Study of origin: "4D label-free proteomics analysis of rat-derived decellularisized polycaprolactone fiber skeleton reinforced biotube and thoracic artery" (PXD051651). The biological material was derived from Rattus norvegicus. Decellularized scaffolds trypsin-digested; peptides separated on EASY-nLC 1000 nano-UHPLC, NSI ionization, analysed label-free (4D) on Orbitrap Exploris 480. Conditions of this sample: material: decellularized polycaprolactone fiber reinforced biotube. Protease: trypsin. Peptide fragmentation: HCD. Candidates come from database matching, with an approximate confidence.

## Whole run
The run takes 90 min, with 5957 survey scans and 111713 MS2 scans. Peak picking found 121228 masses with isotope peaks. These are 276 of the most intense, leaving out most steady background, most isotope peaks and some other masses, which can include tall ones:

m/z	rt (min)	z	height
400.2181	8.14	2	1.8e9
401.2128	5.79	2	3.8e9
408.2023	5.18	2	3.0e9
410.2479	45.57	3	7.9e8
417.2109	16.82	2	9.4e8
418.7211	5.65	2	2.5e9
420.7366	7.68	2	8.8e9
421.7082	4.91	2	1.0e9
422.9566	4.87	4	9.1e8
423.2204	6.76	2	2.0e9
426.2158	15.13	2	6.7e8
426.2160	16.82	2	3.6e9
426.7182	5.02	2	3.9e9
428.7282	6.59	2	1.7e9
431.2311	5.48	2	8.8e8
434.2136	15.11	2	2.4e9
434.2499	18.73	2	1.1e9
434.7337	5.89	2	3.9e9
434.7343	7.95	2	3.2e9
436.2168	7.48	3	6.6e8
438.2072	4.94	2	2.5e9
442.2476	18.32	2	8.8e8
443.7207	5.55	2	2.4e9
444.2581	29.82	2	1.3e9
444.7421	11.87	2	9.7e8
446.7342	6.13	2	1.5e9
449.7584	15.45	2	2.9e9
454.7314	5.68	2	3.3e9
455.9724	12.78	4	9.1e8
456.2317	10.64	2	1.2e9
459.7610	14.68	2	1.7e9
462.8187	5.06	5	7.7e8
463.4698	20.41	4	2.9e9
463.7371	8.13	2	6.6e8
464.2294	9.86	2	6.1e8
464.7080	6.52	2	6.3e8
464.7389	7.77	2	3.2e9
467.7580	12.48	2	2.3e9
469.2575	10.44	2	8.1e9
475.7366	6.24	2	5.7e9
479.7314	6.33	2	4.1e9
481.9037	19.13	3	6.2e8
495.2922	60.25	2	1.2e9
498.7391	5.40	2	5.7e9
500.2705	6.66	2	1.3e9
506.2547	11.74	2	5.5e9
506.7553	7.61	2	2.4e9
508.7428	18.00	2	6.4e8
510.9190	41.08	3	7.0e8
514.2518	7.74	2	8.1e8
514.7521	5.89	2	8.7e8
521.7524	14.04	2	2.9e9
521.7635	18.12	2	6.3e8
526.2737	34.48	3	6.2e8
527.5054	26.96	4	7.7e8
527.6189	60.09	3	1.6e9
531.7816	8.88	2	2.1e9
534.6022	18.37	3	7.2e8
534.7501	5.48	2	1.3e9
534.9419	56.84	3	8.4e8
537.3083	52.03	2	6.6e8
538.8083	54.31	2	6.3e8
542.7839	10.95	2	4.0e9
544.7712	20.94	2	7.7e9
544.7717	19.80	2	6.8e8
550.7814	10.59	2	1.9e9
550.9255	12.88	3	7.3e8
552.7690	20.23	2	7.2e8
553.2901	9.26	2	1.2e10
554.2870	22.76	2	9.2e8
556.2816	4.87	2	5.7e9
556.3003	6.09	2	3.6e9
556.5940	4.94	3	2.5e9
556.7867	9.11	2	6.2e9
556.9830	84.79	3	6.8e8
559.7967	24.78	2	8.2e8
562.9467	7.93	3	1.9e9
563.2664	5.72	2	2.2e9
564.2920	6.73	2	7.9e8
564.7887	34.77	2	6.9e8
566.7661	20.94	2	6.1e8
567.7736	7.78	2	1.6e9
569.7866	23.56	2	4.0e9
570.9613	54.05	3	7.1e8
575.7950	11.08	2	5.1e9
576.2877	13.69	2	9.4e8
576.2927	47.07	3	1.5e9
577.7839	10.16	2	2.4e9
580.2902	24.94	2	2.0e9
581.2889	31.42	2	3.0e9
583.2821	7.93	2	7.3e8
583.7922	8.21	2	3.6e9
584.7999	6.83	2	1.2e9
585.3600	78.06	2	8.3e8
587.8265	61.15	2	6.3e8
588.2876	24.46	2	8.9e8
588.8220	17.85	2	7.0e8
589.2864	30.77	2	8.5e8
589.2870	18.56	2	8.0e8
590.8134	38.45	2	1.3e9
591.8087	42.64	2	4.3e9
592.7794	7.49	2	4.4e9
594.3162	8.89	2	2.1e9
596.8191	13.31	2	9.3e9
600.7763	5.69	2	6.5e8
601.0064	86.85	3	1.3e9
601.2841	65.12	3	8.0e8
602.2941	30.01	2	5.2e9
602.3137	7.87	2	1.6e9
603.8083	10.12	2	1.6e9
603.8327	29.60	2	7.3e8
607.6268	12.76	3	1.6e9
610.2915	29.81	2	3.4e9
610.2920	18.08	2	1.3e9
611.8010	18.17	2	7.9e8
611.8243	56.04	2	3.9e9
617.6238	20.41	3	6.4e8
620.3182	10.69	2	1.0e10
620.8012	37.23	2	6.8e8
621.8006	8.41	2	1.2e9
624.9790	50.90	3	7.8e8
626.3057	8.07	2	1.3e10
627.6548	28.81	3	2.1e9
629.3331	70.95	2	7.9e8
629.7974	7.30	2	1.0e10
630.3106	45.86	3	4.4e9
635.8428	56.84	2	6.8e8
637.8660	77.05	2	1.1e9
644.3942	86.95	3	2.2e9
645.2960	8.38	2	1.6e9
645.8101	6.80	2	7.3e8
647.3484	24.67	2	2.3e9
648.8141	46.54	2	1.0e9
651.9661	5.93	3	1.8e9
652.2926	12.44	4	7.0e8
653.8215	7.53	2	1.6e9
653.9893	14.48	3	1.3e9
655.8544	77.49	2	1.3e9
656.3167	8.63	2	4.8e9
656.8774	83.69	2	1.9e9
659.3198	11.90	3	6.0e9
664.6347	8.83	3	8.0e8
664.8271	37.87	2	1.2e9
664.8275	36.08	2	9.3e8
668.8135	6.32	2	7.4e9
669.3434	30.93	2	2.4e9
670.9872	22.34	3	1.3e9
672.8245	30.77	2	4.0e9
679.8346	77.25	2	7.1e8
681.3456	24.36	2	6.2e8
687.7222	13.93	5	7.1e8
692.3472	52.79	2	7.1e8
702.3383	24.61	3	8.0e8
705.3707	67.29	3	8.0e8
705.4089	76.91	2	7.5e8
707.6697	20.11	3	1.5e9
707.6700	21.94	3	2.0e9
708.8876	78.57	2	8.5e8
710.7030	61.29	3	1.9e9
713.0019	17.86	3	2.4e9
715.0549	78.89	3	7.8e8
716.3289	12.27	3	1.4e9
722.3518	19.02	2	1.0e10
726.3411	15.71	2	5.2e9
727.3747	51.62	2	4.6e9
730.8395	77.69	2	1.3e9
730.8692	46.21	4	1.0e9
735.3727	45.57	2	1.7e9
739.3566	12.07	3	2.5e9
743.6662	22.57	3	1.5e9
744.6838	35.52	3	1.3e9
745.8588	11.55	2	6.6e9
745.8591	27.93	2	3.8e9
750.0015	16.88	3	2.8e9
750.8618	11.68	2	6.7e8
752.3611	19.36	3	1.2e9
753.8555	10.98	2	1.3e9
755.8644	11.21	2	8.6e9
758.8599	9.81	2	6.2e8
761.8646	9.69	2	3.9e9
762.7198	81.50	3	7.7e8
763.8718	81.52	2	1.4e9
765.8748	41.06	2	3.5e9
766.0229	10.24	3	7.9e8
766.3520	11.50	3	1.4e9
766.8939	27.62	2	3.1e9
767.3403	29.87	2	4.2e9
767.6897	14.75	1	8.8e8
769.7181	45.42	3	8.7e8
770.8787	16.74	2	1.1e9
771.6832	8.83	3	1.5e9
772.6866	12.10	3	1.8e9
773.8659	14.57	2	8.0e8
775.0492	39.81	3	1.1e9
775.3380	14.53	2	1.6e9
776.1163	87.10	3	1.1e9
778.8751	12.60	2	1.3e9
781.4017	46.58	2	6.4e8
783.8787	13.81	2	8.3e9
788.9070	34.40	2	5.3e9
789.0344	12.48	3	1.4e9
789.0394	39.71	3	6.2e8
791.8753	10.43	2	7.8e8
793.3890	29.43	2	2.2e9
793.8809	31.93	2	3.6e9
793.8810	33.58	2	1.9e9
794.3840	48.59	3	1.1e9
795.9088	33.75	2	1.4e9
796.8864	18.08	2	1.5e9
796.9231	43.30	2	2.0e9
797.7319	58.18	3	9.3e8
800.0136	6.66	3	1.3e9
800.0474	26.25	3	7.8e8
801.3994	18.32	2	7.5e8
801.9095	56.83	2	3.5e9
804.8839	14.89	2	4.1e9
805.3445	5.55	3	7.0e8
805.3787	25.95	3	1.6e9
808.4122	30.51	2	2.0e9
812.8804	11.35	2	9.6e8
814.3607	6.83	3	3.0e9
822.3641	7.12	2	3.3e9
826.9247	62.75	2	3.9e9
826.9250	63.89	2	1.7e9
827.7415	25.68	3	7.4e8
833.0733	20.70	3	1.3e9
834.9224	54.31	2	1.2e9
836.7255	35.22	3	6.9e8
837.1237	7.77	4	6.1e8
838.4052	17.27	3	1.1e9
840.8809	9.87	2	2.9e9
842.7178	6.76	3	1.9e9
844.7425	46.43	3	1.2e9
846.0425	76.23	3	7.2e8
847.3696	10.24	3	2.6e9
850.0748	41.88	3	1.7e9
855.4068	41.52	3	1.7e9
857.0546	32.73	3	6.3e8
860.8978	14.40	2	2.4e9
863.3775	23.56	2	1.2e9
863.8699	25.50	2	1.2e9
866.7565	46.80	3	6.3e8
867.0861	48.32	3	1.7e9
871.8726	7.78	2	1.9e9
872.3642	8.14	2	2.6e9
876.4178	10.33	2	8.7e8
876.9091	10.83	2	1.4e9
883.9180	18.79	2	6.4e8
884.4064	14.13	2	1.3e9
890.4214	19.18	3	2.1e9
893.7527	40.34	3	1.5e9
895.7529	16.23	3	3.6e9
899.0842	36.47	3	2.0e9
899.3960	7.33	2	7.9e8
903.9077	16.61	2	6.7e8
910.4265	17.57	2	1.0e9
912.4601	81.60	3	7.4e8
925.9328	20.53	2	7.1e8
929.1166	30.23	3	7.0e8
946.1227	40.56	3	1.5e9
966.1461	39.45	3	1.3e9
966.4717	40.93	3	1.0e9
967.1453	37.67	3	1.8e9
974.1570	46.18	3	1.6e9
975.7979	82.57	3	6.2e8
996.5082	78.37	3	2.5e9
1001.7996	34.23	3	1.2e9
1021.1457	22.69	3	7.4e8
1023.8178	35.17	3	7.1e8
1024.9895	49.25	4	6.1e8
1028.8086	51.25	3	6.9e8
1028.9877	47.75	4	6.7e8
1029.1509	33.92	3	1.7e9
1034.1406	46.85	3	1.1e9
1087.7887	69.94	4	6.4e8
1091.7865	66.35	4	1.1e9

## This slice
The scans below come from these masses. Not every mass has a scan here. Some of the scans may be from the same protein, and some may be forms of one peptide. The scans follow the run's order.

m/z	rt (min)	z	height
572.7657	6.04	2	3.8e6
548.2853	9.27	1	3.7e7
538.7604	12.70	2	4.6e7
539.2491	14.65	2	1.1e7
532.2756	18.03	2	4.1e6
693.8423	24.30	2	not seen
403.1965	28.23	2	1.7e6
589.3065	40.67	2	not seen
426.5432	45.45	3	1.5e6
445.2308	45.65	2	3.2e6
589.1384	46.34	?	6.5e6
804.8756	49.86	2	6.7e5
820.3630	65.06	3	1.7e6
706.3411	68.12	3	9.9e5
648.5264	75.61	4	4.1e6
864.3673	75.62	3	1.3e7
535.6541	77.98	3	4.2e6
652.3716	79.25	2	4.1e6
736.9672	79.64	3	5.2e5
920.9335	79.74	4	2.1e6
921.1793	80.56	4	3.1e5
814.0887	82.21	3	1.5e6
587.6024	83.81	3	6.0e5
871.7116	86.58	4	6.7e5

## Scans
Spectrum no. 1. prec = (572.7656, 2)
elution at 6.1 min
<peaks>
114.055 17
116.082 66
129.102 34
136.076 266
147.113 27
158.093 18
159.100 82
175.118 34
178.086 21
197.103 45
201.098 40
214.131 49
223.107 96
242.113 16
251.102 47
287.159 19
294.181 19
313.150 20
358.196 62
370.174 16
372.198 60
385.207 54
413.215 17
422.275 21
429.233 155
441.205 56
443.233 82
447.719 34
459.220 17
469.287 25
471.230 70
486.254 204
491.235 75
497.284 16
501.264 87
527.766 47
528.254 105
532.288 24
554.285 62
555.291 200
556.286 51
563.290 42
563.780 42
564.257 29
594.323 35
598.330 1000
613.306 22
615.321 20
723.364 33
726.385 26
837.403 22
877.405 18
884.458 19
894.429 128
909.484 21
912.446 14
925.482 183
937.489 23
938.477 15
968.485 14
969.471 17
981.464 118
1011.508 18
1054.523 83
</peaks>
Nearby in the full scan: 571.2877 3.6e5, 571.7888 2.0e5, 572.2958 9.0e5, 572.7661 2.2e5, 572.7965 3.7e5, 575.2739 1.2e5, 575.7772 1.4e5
Hits:
  YSGNEGDKFK (prob. 99%)
From: Protein S100-A4 (S100a4, P05942)
Annotated peaks: 136.076 (immonium Y), 894.429 (y8), 981.464 (y9), 223.107 (a2), 491.235 (y9++), 251.102 (b2), 594.323 (y5), 447.719 (y8++), 129.102 (y1-H2O), 723.364 (y6), 564.257 (parent-NH3++), 147.113 (y1), 837.403 (y7), 422.275 (y3), 294.181 (y2), 877.405 (y8-NH3)

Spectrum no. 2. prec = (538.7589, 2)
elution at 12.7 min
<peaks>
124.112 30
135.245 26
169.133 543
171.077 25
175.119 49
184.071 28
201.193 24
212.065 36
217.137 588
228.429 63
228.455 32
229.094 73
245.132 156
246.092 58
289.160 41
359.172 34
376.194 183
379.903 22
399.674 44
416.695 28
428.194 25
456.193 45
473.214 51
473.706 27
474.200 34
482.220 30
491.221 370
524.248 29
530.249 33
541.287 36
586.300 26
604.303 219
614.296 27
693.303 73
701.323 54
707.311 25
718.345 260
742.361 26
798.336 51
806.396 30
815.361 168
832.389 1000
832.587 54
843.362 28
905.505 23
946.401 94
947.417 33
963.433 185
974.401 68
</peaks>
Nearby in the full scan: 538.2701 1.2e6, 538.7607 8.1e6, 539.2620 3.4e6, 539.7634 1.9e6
Hits:
  LMNNLDSNR (prob. 99%)
From: Protein S100-A4 (S100a4, P05942)
Annotated peaks: 832.389 (y7), 217.137 (a2), 491.221 (y4), 718.345 (y6), 604.303 (y5), 963.433 (y8), 376.194 (y3), 815.361 (y7-NH3), 245.132 (b2), 946.401 (y8-NH3), 229.094 (NN internal), 246.092 (MN internal), 701.323 (b6), 473.214 (b4), 175.119 (y1), 456.193 (b4-NH3), 289.160 (y2), 359.172 (b3), 474.200 (y4-NH3), 530.249 (parent-NH3++), 482.220 (y8++), 416.695 (y7++), 473.706 (y8-NH3++), 586.300 (b5)

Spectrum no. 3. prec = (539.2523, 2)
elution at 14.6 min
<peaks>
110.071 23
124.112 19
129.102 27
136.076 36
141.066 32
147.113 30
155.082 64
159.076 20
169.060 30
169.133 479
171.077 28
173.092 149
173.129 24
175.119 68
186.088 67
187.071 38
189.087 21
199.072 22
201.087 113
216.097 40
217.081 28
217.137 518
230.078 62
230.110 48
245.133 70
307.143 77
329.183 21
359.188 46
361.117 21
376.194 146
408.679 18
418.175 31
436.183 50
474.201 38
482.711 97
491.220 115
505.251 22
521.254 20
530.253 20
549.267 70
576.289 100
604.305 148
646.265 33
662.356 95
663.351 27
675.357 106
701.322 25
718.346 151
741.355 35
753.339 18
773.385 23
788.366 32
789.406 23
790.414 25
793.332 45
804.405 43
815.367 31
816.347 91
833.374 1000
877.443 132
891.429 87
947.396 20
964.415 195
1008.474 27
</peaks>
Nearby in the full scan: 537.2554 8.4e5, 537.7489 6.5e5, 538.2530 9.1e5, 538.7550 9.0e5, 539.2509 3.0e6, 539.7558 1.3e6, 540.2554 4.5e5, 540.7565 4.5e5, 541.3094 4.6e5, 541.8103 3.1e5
Relative to scan 2, this peptide measures about 0.99 Da heavier. Shared peaks include scan 2's b2, y1, y3, y4, y5 and y6. Shifted by that mass, divided by the ion's charge: that scan's b4 to 474.201, y7 to 833.374, y8 to 964.415, y8++ to 482.711.
Hits:
  LMN[Deamidated]NLDSNR (prob. 99%)
From: Protein S100-A4 (S100a4, P05942)
Annotated peaks: 833.374 (y7), 217.137 (a2), 964.415 (y8), 718.346 (y6), 604.305 (y5), 376.194 (y3), 491.220 (y4), 482.711 (y8++), 816.347 (y7-NH3), 245.133 (b2), 175.119 (y1), 230.078 (N[Deamidated]N internal), 474.201 (b4), 815.367 (y7-H2O), 701.322 (y6-NH3), 361.117 (MN[Deamidated]N internal), 947.396 (y8-NH3), 530.253 (parent-H2O++), 408.679 (y7-NH3++)

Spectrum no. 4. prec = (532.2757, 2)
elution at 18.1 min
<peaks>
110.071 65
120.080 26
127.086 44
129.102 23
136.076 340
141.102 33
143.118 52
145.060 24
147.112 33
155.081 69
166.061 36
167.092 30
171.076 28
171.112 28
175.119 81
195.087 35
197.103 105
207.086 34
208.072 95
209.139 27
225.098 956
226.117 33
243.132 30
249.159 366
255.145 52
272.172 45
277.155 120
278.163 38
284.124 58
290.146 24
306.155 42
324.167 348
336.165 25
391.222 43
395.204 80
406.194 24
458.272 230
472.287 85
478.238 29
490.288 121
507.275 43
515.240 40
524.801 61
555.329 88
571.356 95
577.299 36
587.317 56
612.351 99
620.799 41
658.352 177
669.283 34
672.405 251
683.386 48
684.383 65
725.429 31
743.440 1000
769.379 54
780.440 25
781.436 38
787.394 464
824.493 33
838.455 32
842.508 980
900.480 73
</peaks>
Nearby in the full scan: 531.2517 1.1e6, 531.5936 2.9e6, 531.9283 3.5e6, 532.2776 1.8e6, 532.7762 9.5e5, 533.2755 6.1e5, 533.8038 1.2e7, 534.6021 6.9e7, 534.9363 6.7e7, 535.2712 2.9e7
Hits:
  YLEAEPVSR (prob. 99%)
From: Similar to HSPC288 (Predicted), isoform CRA_b (Erg28, A6JE40)
Annotated peaks: 787.394 (y7), 249.159 (a2), 136.076 (immonium Y), 458.272 (y4), 658.352 (y6), 277.155 (b2), 175.119 (y1), 900.480 (y8), 587.317 (y5), 769.379 (y7-H2O), 406.194 (b3)

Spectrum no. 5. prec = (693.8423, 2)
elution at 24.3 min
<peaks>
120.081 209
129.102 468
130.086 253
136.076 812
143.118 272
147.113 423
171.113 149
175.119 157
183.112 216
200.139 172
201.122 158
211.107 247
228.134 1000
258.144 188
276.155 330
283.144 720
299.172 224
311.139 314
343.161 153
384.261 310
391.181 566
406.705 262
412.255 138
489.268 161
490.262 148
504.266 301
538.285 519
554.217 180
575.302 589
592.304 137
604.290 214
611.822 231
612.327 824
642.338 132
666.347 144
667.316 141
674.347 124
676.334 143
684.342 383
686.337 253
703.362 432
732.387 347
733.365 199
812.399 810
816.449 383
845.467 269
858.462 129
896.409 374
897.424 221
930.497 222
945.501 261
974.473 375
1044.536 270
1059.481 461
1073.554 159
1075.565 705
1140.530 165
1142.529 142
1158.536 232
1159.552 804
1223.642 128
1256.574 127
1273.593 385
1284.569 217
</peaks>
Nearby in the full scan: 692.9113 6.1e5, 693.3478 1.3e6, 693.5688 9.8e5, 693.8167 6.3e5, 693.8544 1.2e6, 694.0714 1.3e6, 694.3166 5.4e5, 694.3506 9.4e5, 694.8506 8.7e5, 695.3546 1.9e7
Hits:
  INDNNLQAIDEK (prob. 90%)
From: Extracellular matrix protein 2 (Ecm2, D3ZS41)
Annotated peaks: 228.134 (b2), 812.399 (b7), 1159.552 (y10), 575.302 (y5), 391.181 (y3), 129.102 (y1-H2O), 703.362 (y6), 147.113 (y1), 1273.593 (y11), 684.342 (b6), 816.449 (y7), 276.155 (y2), 504.266 (y4), 1044.536 (y9), 130.086 (y1-NH3), 686.337 (y6-NH3), 211.107 (b2-NH3), 930.497 (y8), 258.144 (y2-H2O), 554.217 (b5-NH3), 200.139 (a2), 343.161 (b3), 1142.529 (y10-NH3), 667.316 (b6-NH3), 1256.574 (y11-NH3)

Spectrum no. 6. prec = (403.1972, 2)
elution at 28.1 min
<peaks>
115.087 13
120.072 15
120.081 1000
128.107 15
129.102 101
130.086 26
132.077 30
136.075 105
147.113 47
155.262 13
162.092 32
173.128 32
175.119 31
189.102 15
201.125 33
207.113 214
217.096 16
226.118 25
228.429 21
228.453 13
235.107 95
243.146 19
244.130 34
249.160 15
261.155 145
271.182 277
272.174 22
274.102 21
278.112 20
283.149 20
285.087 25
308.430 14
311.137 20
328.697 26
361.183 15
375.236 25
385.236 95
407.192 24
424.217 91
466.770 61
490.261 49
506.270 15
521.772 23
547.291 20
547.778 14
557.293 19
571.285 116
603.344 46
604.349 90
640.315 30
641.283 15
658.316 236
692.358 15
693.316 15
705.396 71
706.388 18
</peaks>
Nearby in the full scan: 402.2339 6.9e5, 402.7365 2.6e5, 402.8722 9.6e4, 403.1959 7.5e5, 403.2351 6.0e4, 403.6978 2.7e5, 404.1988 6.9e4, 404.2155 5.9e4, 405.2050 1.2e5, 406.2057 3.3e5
Hits:
  FSPDSPR (prob. 80%)
From: Cytochrome P450 4A2 (Cyp4a2, P20816) (or a close relative), if the peptide is right
Annotated peaks: 120.081 (immonium F), 658.316 (y6), 207.113 (a2), 571.285 (y5), 235.107 (b2), 175.119 (y1), 272.174 (y2), 217.096 (b2-H2O), 641.283 (y6-NH3)

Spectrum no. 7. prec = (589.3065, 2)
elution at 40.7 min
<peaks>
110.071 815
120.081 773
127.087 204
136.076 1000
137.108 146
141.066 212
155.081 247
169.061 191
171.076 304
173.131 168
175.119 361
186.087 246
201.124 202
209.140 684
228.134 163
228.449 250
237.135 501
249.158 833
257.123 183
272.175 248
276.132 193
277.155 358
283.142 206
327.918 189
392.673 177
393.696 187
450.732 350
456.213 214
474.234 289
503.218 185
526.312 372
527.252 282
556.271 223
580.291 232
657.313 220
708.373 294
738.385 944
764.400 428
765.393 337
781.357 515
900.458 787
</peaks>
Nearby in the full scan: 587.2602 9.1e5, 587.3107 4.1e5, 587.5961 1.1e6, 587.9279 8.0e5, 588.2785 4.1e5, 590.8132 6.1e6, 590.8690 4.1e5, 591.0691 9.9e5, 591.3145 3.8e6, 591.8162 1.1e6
Hits: no confident match

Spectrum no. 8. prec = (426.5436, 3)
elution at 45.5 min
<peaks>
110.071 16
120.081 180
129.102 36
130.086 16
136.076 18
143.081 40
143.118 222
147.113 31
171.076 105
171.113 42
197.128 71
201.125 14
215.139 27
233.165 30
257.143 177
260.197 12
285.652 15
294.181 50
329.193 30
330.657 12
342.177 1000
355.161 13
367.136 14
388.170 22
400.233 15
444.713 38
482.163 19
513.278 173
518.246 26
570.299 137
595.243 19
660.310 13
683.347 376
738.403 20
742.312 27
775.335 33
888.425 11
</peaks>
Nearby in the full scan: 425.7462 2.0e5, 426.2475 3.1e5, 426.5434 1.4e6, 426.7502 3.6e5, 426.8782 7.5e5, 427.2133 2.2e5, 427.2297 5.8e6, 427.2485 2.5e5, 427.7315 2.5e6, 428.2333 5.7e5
Hits:
  ELFLDHNDFK (prob. 99%)
From: Extracellular matrix protein 2 (Ecm2, D3ZS41)
Annotated peaks: 120.081 (immonium F), 294.181 (y2), 444.713 (y7++), 129.102 (y1-H2O), 775.335 (y6), 147.113 (y1), 215.139 (a2), 518.246 (y8++), 388.170 (y6++), 110.071 (immonium H), 130.086 (y1-NH3), 660.310 (y5), 330.657 (y5++), 888.425 (y7)

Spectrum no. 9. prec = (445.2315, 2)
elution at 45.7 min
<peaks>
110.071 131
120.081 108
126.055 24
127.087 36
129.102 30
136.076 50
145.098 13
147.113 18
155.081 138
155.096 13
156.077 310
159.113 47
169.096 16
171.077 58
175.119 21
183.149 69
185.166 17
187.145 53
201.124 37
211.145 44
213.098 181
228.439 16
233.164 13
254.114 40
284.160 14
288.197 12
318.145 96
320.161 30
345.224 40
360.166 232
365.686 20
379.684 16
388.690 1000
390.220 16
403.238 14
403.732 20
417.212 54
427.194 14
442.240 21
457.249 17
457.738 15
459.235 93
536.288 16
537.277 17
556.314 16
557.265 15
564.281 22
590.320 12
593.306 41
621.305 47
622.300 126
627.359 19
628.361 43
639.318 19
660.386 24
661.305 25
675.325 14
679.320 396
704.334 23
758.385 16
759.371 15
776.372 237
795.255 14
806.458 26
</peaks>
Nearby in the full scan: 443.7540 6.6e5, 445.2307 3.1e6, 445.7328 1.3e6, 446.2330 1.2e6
Hits:
  IPGYVFGH (prob. 99%)
From: Extracellular matrix protein 2 (Ecm2, D3ZS41)
Annotated peaks: 388.690 (y7++), 679.320 (y6), 156.077 (y1), 776.372 (y7), 360.166 (y3), 213.098 (y2), 155.081 (PG internal), 110.071 (immonium H), 622.300 (y5), 120.081 (immonium F), 318.145 (PGY internal), 459.235 (y4), 183.149 (a2), 417.212 (PGYV internal), 136.076 (immonium Y), 621.305 (PGYVFG internal), 211.145 (b2), 127.087 (PG-CO internal), 320.161 (GYV internal), 564.281 (PGYVF internal)

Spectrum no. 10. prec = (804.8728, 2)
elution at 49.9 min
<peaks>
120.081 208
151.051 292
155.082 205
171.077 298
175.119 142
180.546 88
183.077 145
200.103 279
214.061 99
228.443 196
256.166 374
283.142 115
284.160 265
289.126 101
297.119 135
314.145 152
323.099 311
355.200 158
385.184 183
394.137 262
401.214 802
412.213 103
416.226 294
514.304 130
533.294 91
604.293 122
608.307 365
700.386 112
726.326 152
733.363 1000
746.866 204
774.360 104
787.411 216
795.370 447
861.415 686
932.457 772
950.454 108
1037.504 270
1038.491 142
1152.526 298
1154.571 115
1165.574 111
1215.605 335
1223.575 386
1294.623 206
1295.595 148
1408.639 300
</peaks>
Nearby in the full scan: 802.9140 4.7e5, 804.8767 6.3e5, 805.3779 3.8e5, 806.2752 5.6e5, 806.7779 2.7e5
Hits:
  AQNAADSYSWIPER at M+1 (prob. 90%)
From: Complement component C1q receptor (Cd93, Q9ET61)
Annotated peaks: 401.214 (y3), 932.457 (y7-H2O), 795.370 (parent-H2O++), 1223.575 (y10), 1408.639 (y12), 1152.526 (y9), 200.103 (b2), 1037.504 (y8), 787.411 (y6), 1294.623 (y11), 385.184 (b4), 314.145 (b3), 183.077 (b2-NH3), 175.119 (y1), 297.119 (b3-NH3), 514.304 (y4), 700.386 (y5)

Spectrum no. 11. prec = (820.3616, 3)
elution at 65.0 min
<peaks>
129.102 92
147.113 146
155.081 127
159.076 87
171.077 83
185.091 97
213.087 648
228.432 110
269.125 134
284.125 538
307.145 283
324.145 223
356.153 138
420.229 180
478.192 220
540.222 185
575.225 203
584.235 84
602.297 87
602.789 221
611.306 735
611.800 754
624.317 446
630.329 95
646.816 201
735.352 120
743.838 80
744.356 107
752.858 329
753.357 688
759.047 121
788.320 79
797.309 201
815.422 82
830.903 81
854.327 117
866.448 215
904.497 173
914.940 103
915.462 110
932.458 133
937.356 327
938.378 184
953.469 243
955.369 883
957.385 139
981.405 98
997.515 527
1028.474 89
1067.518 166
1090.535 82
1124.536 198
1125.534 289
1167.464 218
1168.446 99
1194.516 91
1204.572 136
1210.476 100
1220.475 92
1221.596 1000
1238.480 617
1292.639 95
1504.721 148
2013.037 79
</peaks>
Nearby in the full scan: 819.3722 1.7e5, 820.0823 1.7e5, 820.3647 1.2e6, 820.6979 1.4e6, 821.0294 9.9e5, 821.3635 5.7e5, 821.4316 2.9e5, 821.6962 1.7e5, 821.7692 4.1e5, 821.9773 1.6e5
Hits:
  WHESPC[Carbamidomethyl]GTPDAPGNSIEGFLC[Carbamidomethyl]K (prob. 99%)
From: Complement component C1q receptor (Cd93, Q9ET61)
Annotated peaks: 1221.596 (y11), 955.369 (b8), 611.306 (y11++), 753.357 (y6), 213.087 (PD internal), 1238.480 (b11), 284.125 (PDA internal), 624.317 (y5), 752.858 (y14++), 937.356 (b8-H2O), 307.145 (y2), 953.469 (y8), 324.145 (b2), 602.789 (y11-NH3++), 478.192 (b8++), 1167.464 (b10), 866.448 (y7), 575.225 (b10-H2O++), 797.309 (b6), 646.816 (y12++), 1124.536 (y10), 540.222 (b4), 938.378 (b18-NH3++), 420.229 (y3), 1067.518 (y9), 1504.721 (y14), 147.113 (y1), 1204.572 (y11-NH3), 269.125 (PGN internal), 155.081 (PG internal), 735.352 (y6-H2O), 854.327 (b7), 744.356 (y14-NH3++), 185.091 (SP internal), 1292.639 (y12), 129.102 (y1-H2O), 1220.475 (b11-H2O), 159.076 (GT internal), 602.297 (y11-H2O++), 584.235 (b10++), 788.320 (b15-H2O++)

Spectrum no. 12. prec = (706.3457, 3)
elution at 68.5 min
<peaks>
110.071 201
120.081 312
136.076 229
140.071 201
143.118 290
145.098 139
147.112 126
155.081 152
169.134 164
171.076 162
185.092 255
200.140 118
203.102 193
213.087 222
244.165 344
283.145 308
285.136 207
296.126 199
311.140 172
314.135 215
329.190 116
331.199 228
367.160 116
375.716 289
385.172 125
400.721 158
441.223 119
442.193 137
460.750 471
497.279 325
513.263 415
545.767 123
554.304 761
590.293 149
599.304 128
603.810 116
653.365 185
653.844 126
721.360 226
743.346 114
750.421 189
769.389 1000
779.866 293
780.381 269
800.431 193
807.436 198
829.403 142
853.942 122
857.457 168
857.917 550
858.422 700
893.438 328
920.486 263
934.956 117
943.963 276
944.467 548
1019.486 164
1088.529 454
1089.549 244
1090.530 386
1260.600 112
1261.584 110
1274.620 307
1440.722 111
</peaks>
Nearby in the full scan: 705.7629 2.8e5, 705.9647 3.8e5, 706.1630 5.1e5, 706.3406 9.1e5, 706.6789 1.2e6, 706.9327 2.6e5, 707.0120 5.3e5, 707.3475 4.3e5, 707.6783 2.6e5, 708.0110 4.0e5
Hits:
  ETTAGVFHWGSSGPLC[Carbamidomethyl]VSPK (prob. 90%)
From: Complement component C1q receptor (Cd93, Q9ET61)
Annotated peaks: 858.422 (y16++ M+1), 857.917 (y16++), 944.467 (y18++ M+1), 1088.529 (y11), 244.165 (y2), 893.438 (y17++), 120.081 (immonium F), 1274.620 (y12), 779.866 (y14++), 943.963 (y18++), 331.199 (y3), 213.087 (b2-H2O), 314.135 (b3-H2O), 110.071 (immonium H), 800.431 (y7), 203.102 (a2), 857.457 (y8), 400.721 (y7++), 590.293 (y5), 829.403 (y15++), 442.193 (b5-H2O), 147.112 (y1), 385.172 (b4-H2O), 441.223 (GVFH internal), 934.956 (y18-H2O++)

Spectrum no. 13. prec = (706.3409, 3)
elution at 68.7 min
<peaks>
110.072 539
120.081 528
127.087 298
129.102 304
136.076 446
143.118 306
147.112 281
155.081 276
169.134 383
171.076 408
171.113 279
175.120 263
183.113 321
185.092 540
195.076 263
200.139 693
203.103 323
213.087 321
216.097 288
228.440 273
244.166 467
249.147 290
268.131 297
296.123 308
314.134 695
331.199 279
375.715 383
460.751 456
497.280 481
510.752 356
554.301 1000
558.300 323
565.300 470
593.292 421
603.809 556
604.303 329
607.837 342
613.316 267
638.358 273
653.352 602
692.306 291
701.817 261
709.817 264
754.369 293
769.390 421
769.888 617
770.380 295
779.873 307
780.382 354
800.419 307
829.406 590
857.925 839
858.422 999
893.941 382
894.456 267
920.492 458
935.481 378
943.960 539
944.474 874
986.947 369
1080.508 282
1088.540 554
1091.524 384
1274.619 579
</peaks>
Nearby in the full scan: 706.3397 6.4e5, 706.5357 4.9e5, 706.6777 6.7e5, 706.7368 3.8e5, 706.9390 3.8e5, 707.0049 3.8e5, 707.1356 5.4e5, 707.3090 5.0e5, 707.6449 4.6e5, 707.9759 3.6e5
The same precursor as scan 12 and at about the same time. The peaks in common include that scan's y3, y7, y11, y12, y14++, y15++, y16++ and y18++.
Hits:
  ETTAGVFHWGSSGPLC[Carbamidomethyl]VSPK (prob. 99%)
From: Complement component C1q receptor (Cd93, Q9ET61)
Annotated peaks: 858.422 (y16++ M+1), 944.474 (y9), 857.925 (y16++), 314.134 (b3-H2O), 829.406 (y15++), 1274.619 (y12), 1088.540 (y11), 110.072 (immonium H), 943.960 (y18++), 120.081 (immonium F), 244.166 (y2), 780.382 (y14++ M+1), 203.103 (a2), 213.087 (b2-H2O), 779.873 (y14++), 800.419 (y7), 129.102 (y1-H2O), 147.112 (y1), 331.199 (y3)

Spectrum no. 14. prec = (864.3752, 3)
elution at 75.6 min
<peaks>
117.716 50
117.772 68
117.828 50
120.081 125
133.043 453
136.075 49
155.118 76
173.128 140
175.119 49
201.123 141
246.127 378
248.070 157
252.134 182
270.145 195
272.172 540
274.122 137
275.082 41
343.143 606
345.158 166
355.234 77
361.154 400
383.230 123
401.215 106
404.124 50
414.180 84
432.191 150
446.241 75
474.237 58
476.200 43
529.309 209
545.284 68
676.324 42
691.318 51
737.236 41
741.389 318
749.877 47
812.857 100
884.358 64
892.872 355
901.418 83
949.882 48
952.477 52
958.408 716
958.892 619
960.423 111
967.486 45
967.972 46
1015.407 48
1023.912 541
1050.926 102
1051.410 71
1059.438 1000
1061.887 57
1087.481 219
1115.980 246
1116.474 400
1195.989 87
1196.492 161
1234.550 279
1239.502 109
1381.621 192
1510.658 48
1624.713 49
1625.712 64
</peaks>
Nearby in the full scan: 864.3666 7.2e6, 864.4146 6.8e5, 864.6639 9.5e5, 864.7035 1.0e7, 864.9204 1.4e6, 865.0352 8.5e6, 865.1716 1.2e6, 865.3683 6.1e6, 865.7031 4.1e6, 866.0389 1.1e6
Hits:
  LSC[Carbamidomethyl]IAMMC[Carbamidomethyl]NEFFEGC[Carbamidomethyl]PDKEPR (prob. 90%)
From: Protein S100-A4 (S100a4, P05942)
Annotated peaks: 1059.438 (y17++), 343.143 (b3-H2O), 1023.912 (y16++), 272.172 (y2), 133.043 (immonium C(cam)), 1116.474 (y18++ M+1), 361.154 (b3), 246.127 (C[Carbamidomethyl]I-CO internal), 892.872 (y14++), 741.389 (y6), 1234.550 (y10), 1115.980 (y18++), 1087.481 (y9), 529.309 (y4), 1381.621 (y11), 345.158 (C[Carbamidomethyl]IA internal), 1196.492 (y19++ M+1), 248.070 (SC[Carbamidomethyl] internal), 432.191 (SC[Carbamidomethyl]IA internal), 201.123 (b2), 173.128 (a2), 274.122 (C[Carbamidomethyl]I internal), 120.081 (immonium F), 1239.502 (y20++), 401.215 (y3), 1050.926 (y17-NH3++), 812.857 (y13++), 1195.989 (y19++), 901.418 (y7), 446.241 (a4), 1625.712 (y13 M+1), 884.358 (y14-NH3++), 474.237 (b4), 691.318 (y11++), 404.124 (C[Carbamidomethyl]NE internal), 1624.713 (y13), 175.119 (y1), 1015.407 (y16-NH3++), 1510.658 (y12), 949.882 (y15-NH3++), 476.200 (C[Carbamidomethyl]IAM internal), 676.324 (b6), 275.082 (C[Carbamidomethyl]N internal)

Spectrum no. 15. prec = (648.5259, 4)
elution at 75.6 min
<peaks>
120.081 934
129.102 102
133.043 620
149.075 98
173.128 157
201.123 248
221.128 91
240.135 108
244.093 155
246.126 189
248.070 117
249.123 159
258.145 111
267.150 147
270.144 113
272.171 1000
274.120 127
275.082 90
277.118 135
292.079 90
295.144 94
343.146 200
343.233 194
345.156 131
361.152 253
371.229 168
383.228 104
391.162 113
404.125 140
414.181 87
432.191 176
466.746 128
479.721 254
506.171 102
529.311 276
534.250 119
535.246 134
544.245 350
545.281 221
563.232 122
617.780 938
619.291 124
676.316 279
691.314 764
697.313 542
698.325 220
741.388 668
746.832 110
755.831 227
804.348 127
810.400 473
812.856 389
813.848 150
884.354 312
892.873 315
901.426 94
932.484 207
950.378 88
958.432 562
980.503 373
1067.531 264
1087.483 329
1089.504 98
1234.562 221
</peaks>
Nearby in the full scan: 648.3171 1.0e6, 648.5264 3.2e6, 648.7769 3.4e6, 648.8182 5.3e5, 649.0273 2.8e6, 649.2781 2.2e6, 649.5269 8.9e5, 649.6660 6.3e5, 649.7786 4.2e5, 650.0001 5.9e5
Same neutral mass as scan 14, at another charge and at about the same time. Recurring here: scan 14's y4, y6, y7, y9, y10, y11++, y13++ and y14++.
Hits:
  LSC[Carbamidomethyl]IAMMC[Carbamidomethyl]NEFFEGC[Carbamidomethyl]PDKEPR (prob. 99%)
From: Protein S100-A4 (S100a4, P05942)
Annotated peaks: 272.171 (y2), 617.780 (y10++), 120.081 (immonium F), 691.314 (y11++), 741.388 (y6), 133.043 (immonium C(cam)), 958.432 (y8), 812.856 (y13++), 544.245 (y9++), 1087.483 (y9), 892.873 (y14++), 884.354 (y14-NH3++), 676.316 (b6), 529.311 (y4), 479.721 (y8++), 361.152 (b3), 201.123 (b2), 755.831 (y12++), 1234.562 (y10), 545.281 (b5), 343.146 (b3-H2O), 246.126 (C[Carbamidomethyl]I-CO internal), 432.191 (SC[Carbamidomethyl]IA internal), 249.123 (EF-CO internal), 173.128 (a2), 244.093 (NE internal), 267.150 (FF-CO internal), 404.125 (C[Carbamidomethyl]NE internal), 277.118 (EF internal), 535.246 (y9-H2O++), 345.156 (C[Carbamidomethyl]IA internal), 804.348 (y13-NH3++), 274.120 (C[Carbamidomethyl]I internal), 248.070 (SC[Carbamidomethyl] internal), 391.162 (NEF internal), 258.145 (KE internal), 746.832 (y12-H2O++), 240.135 (KE-H2O internal), 295.144 (FF internal), 901.426 (y7), 275.082 (C[Carbamidomethyl]N internal), 292.079 (MC[Carbamidomethyl] internal)

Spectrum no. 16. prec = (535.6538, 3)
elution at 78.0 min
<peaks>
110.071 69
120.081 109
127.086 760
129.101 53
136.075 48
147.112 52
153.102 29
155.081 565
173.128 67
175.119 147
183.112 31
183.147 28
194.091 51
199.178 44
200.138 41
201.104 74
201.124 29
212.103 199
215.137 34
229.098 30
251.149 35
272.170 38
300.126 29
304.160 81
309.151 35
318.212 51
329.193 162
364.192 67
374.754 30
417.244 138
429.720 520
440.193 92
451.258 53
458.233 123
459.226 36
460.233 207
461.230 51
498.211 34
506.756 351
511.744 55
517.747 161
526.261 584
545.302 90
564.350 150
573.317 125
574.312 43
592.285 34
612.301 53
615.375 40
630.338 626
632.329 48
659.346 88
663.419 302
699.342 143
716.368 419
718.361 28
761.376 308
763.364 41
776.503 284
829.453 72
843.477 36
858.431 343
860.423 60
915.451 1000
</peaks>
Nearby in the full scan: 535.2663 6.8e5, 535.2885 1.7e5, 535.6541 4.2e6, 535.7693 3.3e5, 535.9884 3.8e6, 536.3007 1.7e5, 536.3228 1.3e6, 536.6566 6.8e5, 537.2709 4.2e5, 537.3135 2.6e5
Hits:
  SLLHLVLIGNQIER (prob. 99%)
From: Extracellular matrix protein 2 (Ecm2, D3ZS41)
Annotated peaks: 716.368 (y6), 663.419 (b6), 776.503 (b7), 564.350 (b5), 175.119 (y1), 699.342 (y6-NH3), 417.244 (y3), 545.302 (y4), 659.346 (y5), 304.160 (y2), 829.453 (y7), 110.071 (immonium H), 173.128 (a2), 183.112 (b2-H2O), 201.124 (b2)

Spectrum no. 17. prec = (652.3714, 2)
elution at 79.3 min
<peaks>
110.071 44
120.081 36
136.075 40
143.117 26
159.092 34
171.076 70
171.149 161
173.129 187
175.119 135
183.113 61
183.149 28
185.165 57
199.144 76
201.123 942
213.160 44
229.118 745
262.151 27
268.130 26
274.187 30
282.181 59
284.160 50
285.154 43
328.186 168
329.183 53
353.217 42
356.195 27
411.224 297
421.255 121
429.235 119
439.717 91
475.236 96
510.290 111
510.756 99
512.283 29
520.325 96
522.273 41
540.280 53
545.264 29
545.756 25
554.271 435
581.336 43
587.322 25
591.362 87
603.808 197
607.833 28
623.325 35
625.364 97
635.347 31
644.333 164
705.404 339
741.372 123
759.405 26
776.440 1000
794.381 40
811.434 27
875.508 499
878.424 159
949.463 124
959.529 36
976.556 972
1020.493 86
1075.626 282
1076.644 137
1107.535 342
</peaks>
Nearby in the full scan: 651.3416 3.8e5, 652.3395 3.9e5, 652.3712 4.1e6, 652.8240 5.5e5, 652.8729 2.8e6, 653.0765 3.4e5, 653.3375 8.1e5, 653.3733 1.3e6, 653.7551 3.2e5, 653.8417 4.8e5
Hits:
  DIVTVANAVFVR (prob. 99%)
From: Serpin family E member 2 (Serpine2, G3V7Z4)
Annotated peaks: 776.440 (y7), 976.556 (y9), 201.123 (a2), 229.118 (b2), 875.508 (y8), 705.404 (y6), 411.224 (b4-H2O), 1075.626 (y10), 328.186 (b3), 175.119 (y1), 421.255 (y3), 429.235 (b4), 510.290 (b5-H2O), 520.325 (y4), 591.362 (y5), 185.165 (IV-CO internal), 213.160 (IV internal), 285.154 (VAN internal), 120.081 (immonium F), 959.529 (y9-NH3), 274.187 (y2), 356.195 (VANA internal)

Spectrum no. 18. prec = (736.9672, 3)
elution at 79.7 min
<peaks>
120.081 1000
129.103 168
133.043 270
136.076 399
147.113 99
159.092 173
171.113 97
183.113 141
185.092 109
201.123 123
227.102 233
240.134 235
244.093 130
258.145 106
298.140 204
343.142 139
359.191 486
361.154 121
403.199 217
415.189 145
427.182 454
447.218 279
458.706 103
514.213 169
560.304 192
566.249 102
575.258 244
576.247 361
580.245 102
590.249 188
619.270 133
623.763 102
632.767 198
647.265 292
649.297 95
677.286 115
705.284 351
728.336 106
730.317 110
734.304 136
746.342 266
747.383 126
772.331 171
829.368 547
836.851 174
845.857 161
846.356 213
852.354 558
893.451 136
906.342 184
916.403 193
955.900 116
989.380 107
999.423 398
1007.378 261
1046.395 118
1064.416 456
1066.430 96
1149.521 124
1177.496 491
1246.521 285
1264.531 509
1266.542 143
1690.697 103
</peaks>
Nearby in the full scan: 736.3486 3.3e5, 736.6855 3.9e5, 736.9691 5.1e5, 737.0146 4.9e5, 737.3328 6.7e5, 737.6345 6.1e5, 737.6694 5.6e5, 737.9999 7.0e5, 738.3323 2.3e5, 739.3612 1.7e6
Against scan 15, the neutral mass is about 382.19 Da lighter. Shared peaks include that scan's b2 and b3. Moved by the same mass: that scan's y4 to 147.113 (y1 here), y6 to 359.191 (y3 here), y8 to 576.247 (y5 here), y9 to 705.284 (y6 here), y10 to 852.354 (y7 here).
Hits:
  LSC[Carbamidomethyl]IAMMC[Carbamidomethyl]NEFFEGC[Carbamidomethyl]PDK (prob. 99%)
From: Protein S100-A4 (S100a4, P05942)
Annotated peaks: 120.081 (immonium F), 852.354 (y7), 359.191 (y3), 999.423 (y8), 576.247 (y5), 705.284 (y6), 133.043 (immonium C(cam)), 129.103 (y1-H2O), 183.113 (b2-H2O), 343.142 (b3-H2O), 201.123 (b2), 361.154 (b3), 147.113 (y1)

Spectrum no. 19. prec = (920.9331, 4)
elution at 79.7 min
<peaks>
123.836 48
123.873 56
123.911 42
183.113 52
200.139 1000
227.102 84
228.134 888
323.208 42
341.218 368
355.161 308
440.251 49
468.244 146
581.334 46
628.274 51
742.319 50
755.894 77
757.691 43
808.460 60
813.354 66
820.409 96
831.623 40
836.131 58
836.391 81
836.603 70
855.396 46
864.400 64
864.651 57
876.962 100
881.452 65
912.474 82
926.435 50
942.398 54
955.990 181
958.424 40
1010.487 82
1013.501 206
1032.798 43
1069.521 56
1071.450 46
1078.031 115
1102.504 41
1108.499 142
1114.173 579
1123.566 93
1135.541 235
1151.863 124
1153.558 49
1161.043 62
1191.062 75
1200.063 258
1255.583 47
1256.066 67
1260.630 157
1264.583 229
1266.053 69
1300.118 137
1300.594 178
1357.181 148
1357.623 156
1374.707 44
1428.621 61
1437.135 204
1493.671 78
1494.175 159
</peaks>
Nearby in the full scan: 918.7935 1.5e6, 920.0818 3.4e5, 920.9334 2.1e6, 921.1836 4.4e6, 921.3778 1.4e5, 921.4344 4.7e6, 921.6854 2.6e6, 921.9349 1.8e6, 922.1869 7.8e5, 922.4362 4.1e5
Hits:
  NILPEQIC[Carbamidomethyl]NAEEDEDSALEHLHLENNYITTR (prob. 99%)
From: Extracellular matrix protein 2 (Ecm2, D3ZS41)
Annotated peaks: 200.139 (a2), 228.134 (b2), 1114.173 (y28+++), 341.218 (b3), 355.161 (PEQ internal), 1200.063 (y20++), 1135.541 (y19++), 1264.583 (y21++), 1013.501 (y17++), 1437.135 (y24++), 955.990 (y16++), 1494.175 (y25++ M+1), 1260.630 (y10), 468.244 (LPEQ internal), 1300.118 (y22++), 1151.863 (y29+++), 1078.031 (y18++), 876.962 (y14++), 820.409 (y13++), 1123.566 (y9), 227.102 (PE internal), 1010.487 (y8), 912.474 (y15++), 1493.671 (y25++), 755.894 (y12++), 1191.062 (y20-H2O++), 1256.066 (y21-NH3++), 881.452 (y7), 1428.621 (y24-NH3++), 808.460 (b7), 1069.521 (y18-NH3++), 628.274 (PEQIC[Carbamidomethyl] internal), 742.319 (PEQIC[Carbamidomethyl]N internal), 1153.558 (b10), 1255.583 (y21-H2O++), 323.208 (b3-H2O), 958.424 (y24+++)

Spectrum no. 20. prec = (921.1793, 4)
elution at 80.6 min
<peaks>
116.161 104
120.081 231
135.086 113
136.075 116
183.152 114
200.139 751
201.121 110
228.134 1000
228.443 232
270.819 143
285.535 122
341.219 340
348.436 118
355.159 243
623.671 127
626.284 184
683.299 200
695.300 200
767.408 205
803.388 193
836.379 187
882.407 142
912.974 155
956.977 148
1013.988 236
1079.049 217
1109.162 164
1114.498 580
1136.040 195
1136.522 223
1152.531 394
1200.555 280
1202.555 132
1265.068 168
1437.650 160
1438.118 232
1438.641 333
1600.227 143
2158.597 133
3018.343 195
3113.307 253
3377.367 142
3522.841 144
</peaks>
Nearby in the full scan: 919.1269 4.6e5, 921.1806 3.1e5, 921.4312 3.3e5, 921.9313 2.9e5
Against scan 19, the neutral mass is about 0.98 Da heavier. The peaks in common include that scan's b2 and b3. Shifted by that mass, divided by the ion's charge: scan 19's y15++ to 912.974, y17++ to 1013.988, y19++ to 1136.040, y20++ to 1200.555, y21++ to 1265.068.
Hits:
  NILPEQIC[Carbamidomethyl]NAEEDEDSALEHLHLEN[Deamidated]NYITTR (prob. 80%)
From: Extracellular matrix protein 2 (Ecm2, D3ZS41), if the peptide is right
Annotated peaks: 228.134 (b2), 200.139 (a2), 1114.498 (y28+++), 341.219 (b3), 1200.555 (y20++), 1013.988 (y17++), 1136.522 (b10-NH3), 767.408 (y6), 1136.040 (y19++), 1265.068 (y21++), 1437.650 (y24++), 912.974 (y15++), 1202.555 (b21-NH3++), 136.075 (immonium Y)

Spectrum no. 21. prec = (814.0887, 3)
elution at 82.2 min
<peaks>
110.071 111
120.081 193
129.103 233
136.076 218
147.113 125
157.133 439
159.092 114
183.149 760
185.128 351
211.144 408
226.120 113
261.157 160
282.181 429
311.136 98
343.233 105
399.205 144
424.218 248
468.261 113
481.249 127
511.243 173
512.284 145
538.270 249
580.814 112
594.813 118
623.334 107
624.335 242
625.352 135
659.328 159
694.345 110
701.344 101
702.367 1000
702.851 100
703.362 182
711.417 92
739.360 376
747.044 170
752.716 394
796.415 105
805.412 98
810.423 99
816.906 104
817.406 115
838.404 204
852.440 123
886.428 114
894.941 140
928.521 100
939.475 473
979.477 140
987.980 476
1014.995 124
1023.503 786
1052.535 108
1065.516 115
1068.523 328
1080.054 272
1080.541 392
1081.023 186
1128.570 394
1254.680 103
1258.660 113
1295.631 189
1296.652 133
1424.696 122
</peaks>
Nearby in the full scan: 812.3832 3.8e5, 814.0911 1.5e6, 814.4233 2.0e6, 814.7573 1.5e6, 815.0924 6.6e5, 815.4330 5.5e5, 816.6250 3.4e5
Hits:
  IAPLAWINHENLESIDLSYNK (prob. 99%)
From: Extracellular matrix protein 2 (Ecm2, D3ZS41)
Annotated peaks: 1023.503 (y17++), 183.149 (PL-CO internal), 987.980 (y16++), 939.475 (y8), 157.133 (a2), 282.181 (b3), 211.144 (PL internal), 752.716 (y19+++), 1128.570 (y19++), 739.360 (y6), 185.128 (b2), 1068.523 (y9), 1080.054 (y18++), 424.218 (y3), 624.335 (y5), 129.103 (y1-H2O), 136.076 (immonium Y), 838.404 (y14++), 1295.631 (y11), 511.243 (y4), 261.157 (y2), 979.477 (y16-NH3++), 894.941 (y15++), 147.113 (y1), 1014.995 (y17-NH3++), 852.440 (y7), 1424.696 (y12), 886.428 (y15-NH3++), 159.092 (immonium W), 468.261 (PLAW internal), 110.071 (immonium H)

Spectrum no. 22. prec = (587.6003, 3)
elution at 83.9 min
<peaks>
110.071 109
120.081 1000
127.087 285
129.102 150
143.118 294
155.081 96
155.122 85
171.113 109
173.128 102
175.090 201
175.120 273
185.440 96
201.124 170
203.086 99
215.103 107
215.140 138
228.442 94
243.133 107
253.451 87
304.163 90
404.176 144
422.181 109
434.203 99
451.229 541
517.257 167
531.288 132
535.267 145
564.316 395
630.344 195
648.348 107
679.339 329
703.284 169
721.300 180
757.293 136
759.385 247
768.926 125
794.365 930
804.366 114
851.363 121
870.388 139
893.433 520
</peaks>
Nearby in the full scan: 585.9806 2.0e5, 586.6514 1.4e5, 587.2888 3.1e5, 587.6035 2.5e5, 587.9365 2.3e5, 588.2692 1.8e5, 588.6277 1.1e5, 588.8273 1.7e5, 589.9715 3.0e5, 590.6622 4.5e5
Hits: no reliable match

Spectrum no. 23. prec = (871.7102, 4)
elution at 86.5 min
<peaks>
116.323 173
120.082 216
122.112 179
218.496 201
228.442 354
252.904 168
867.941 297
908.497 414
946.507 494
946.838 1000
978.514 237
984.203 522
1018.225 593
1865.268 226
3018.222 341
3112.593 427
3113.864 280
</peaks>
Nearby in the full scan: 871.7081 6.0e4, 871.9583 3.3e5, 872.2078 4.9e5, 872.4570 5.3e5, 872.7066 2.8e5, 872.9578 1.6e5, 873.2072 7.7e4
Hits: none found

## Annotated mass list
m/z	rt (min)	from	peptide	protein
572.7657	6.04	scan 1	YSGNEGDKFK	S100a4
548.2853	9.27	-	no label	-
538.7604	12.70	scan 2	LMNNLDSNR	S100a4
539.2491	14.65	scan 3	LMN[Deamidated]NLDSNR	S100a4
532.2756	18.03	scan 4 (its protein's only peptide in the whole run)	YLEAEPVSR	Erg28 (rests on one peptide)
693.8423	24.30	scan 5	INDNNLQAIDEK	Ecm2
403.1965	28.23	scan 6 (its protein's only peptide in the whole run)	FSPDSPR (uncertain)	Cyp4a2 (or a close relative), if the peptide is right (rests on one peptide)
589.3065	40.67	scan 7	no label	-
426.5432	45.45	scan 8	ELFLDHNDFK	Ecm2
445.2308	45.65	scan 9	IPGYVFGH	Ecm2
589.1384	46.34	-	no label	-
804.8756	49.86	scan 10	AQNAADSYSWIPER at M+1	Cd93
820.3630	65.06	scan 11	WHESPC[Carbamidomethyl]GTPDAPGNSIEGFLC[Carbamidomethyl]K	Cd93
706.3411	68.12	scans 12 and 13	ETTAGVFHWGSSGPLC[Carbamidomethyl]VSPK	Cd93
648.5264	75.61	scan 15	LSC[Carbamidomethyl]IAMMC[Carbamidomethyl]NEFFEGC[Carbamidomethyl]PDKEPR	S100a4
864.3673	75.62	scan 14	LSC[Carbamidomethyl]IAMMC[Carbamidomethyl]NEFFEGC[Carbamidomethyl]PDKEPR	S100a4
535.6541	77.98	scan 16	SLLHLVLIGNQIER	Ecm2
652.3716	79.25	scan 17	DIVTVANAVFVR	Serpine2
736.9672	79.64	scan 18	LSC[Carbamidomethyl]IAMMC[Carbamidomethyl]NEFFEGC[Carbamidomethyl]PDK	S100a4
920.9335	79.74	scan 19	NILPEQIC[Carbamidomethyl]NAEEDEDSALEHLHLENNYITTR	Ecm2
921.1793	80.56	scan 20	NILPEQIC[Carbamidomethyl]NAEEDEDSALEHLHLEN[Deamidated]NYITTR (uncertain)	Ecm2, if the peptide is right
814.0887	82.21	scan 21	IAPLAWINHENLESIDLSYNK	Ecm2
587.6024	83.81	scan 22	no label	-
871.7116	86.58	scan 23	no label	-

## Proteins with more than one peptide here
- Scans 1, 2, 3, 14, 15 and 18: 4 peptides of Protein S100-A4 (S100a4, P05942). These scans cover residues 19-28, 58-66 and 79-99 of its 101 residues.
- Scans 5, 8, 9, 16, 19 and 21: 6 peptides of Extracellular matrix protein 2 (Ecm2, D3ZS41). These scans cover residues 328-339, 433-453, 464-485, 519-528 and 552-582 of its 606 residues. Scan 20 may belong here too.
- Scans 10, 11, 12 and 13: 3 peptides of Complement component C1q receptor (Cd93, Q9ET61). These scans cover residues 159-180, 239-258 and 612-625 of its 643 residues.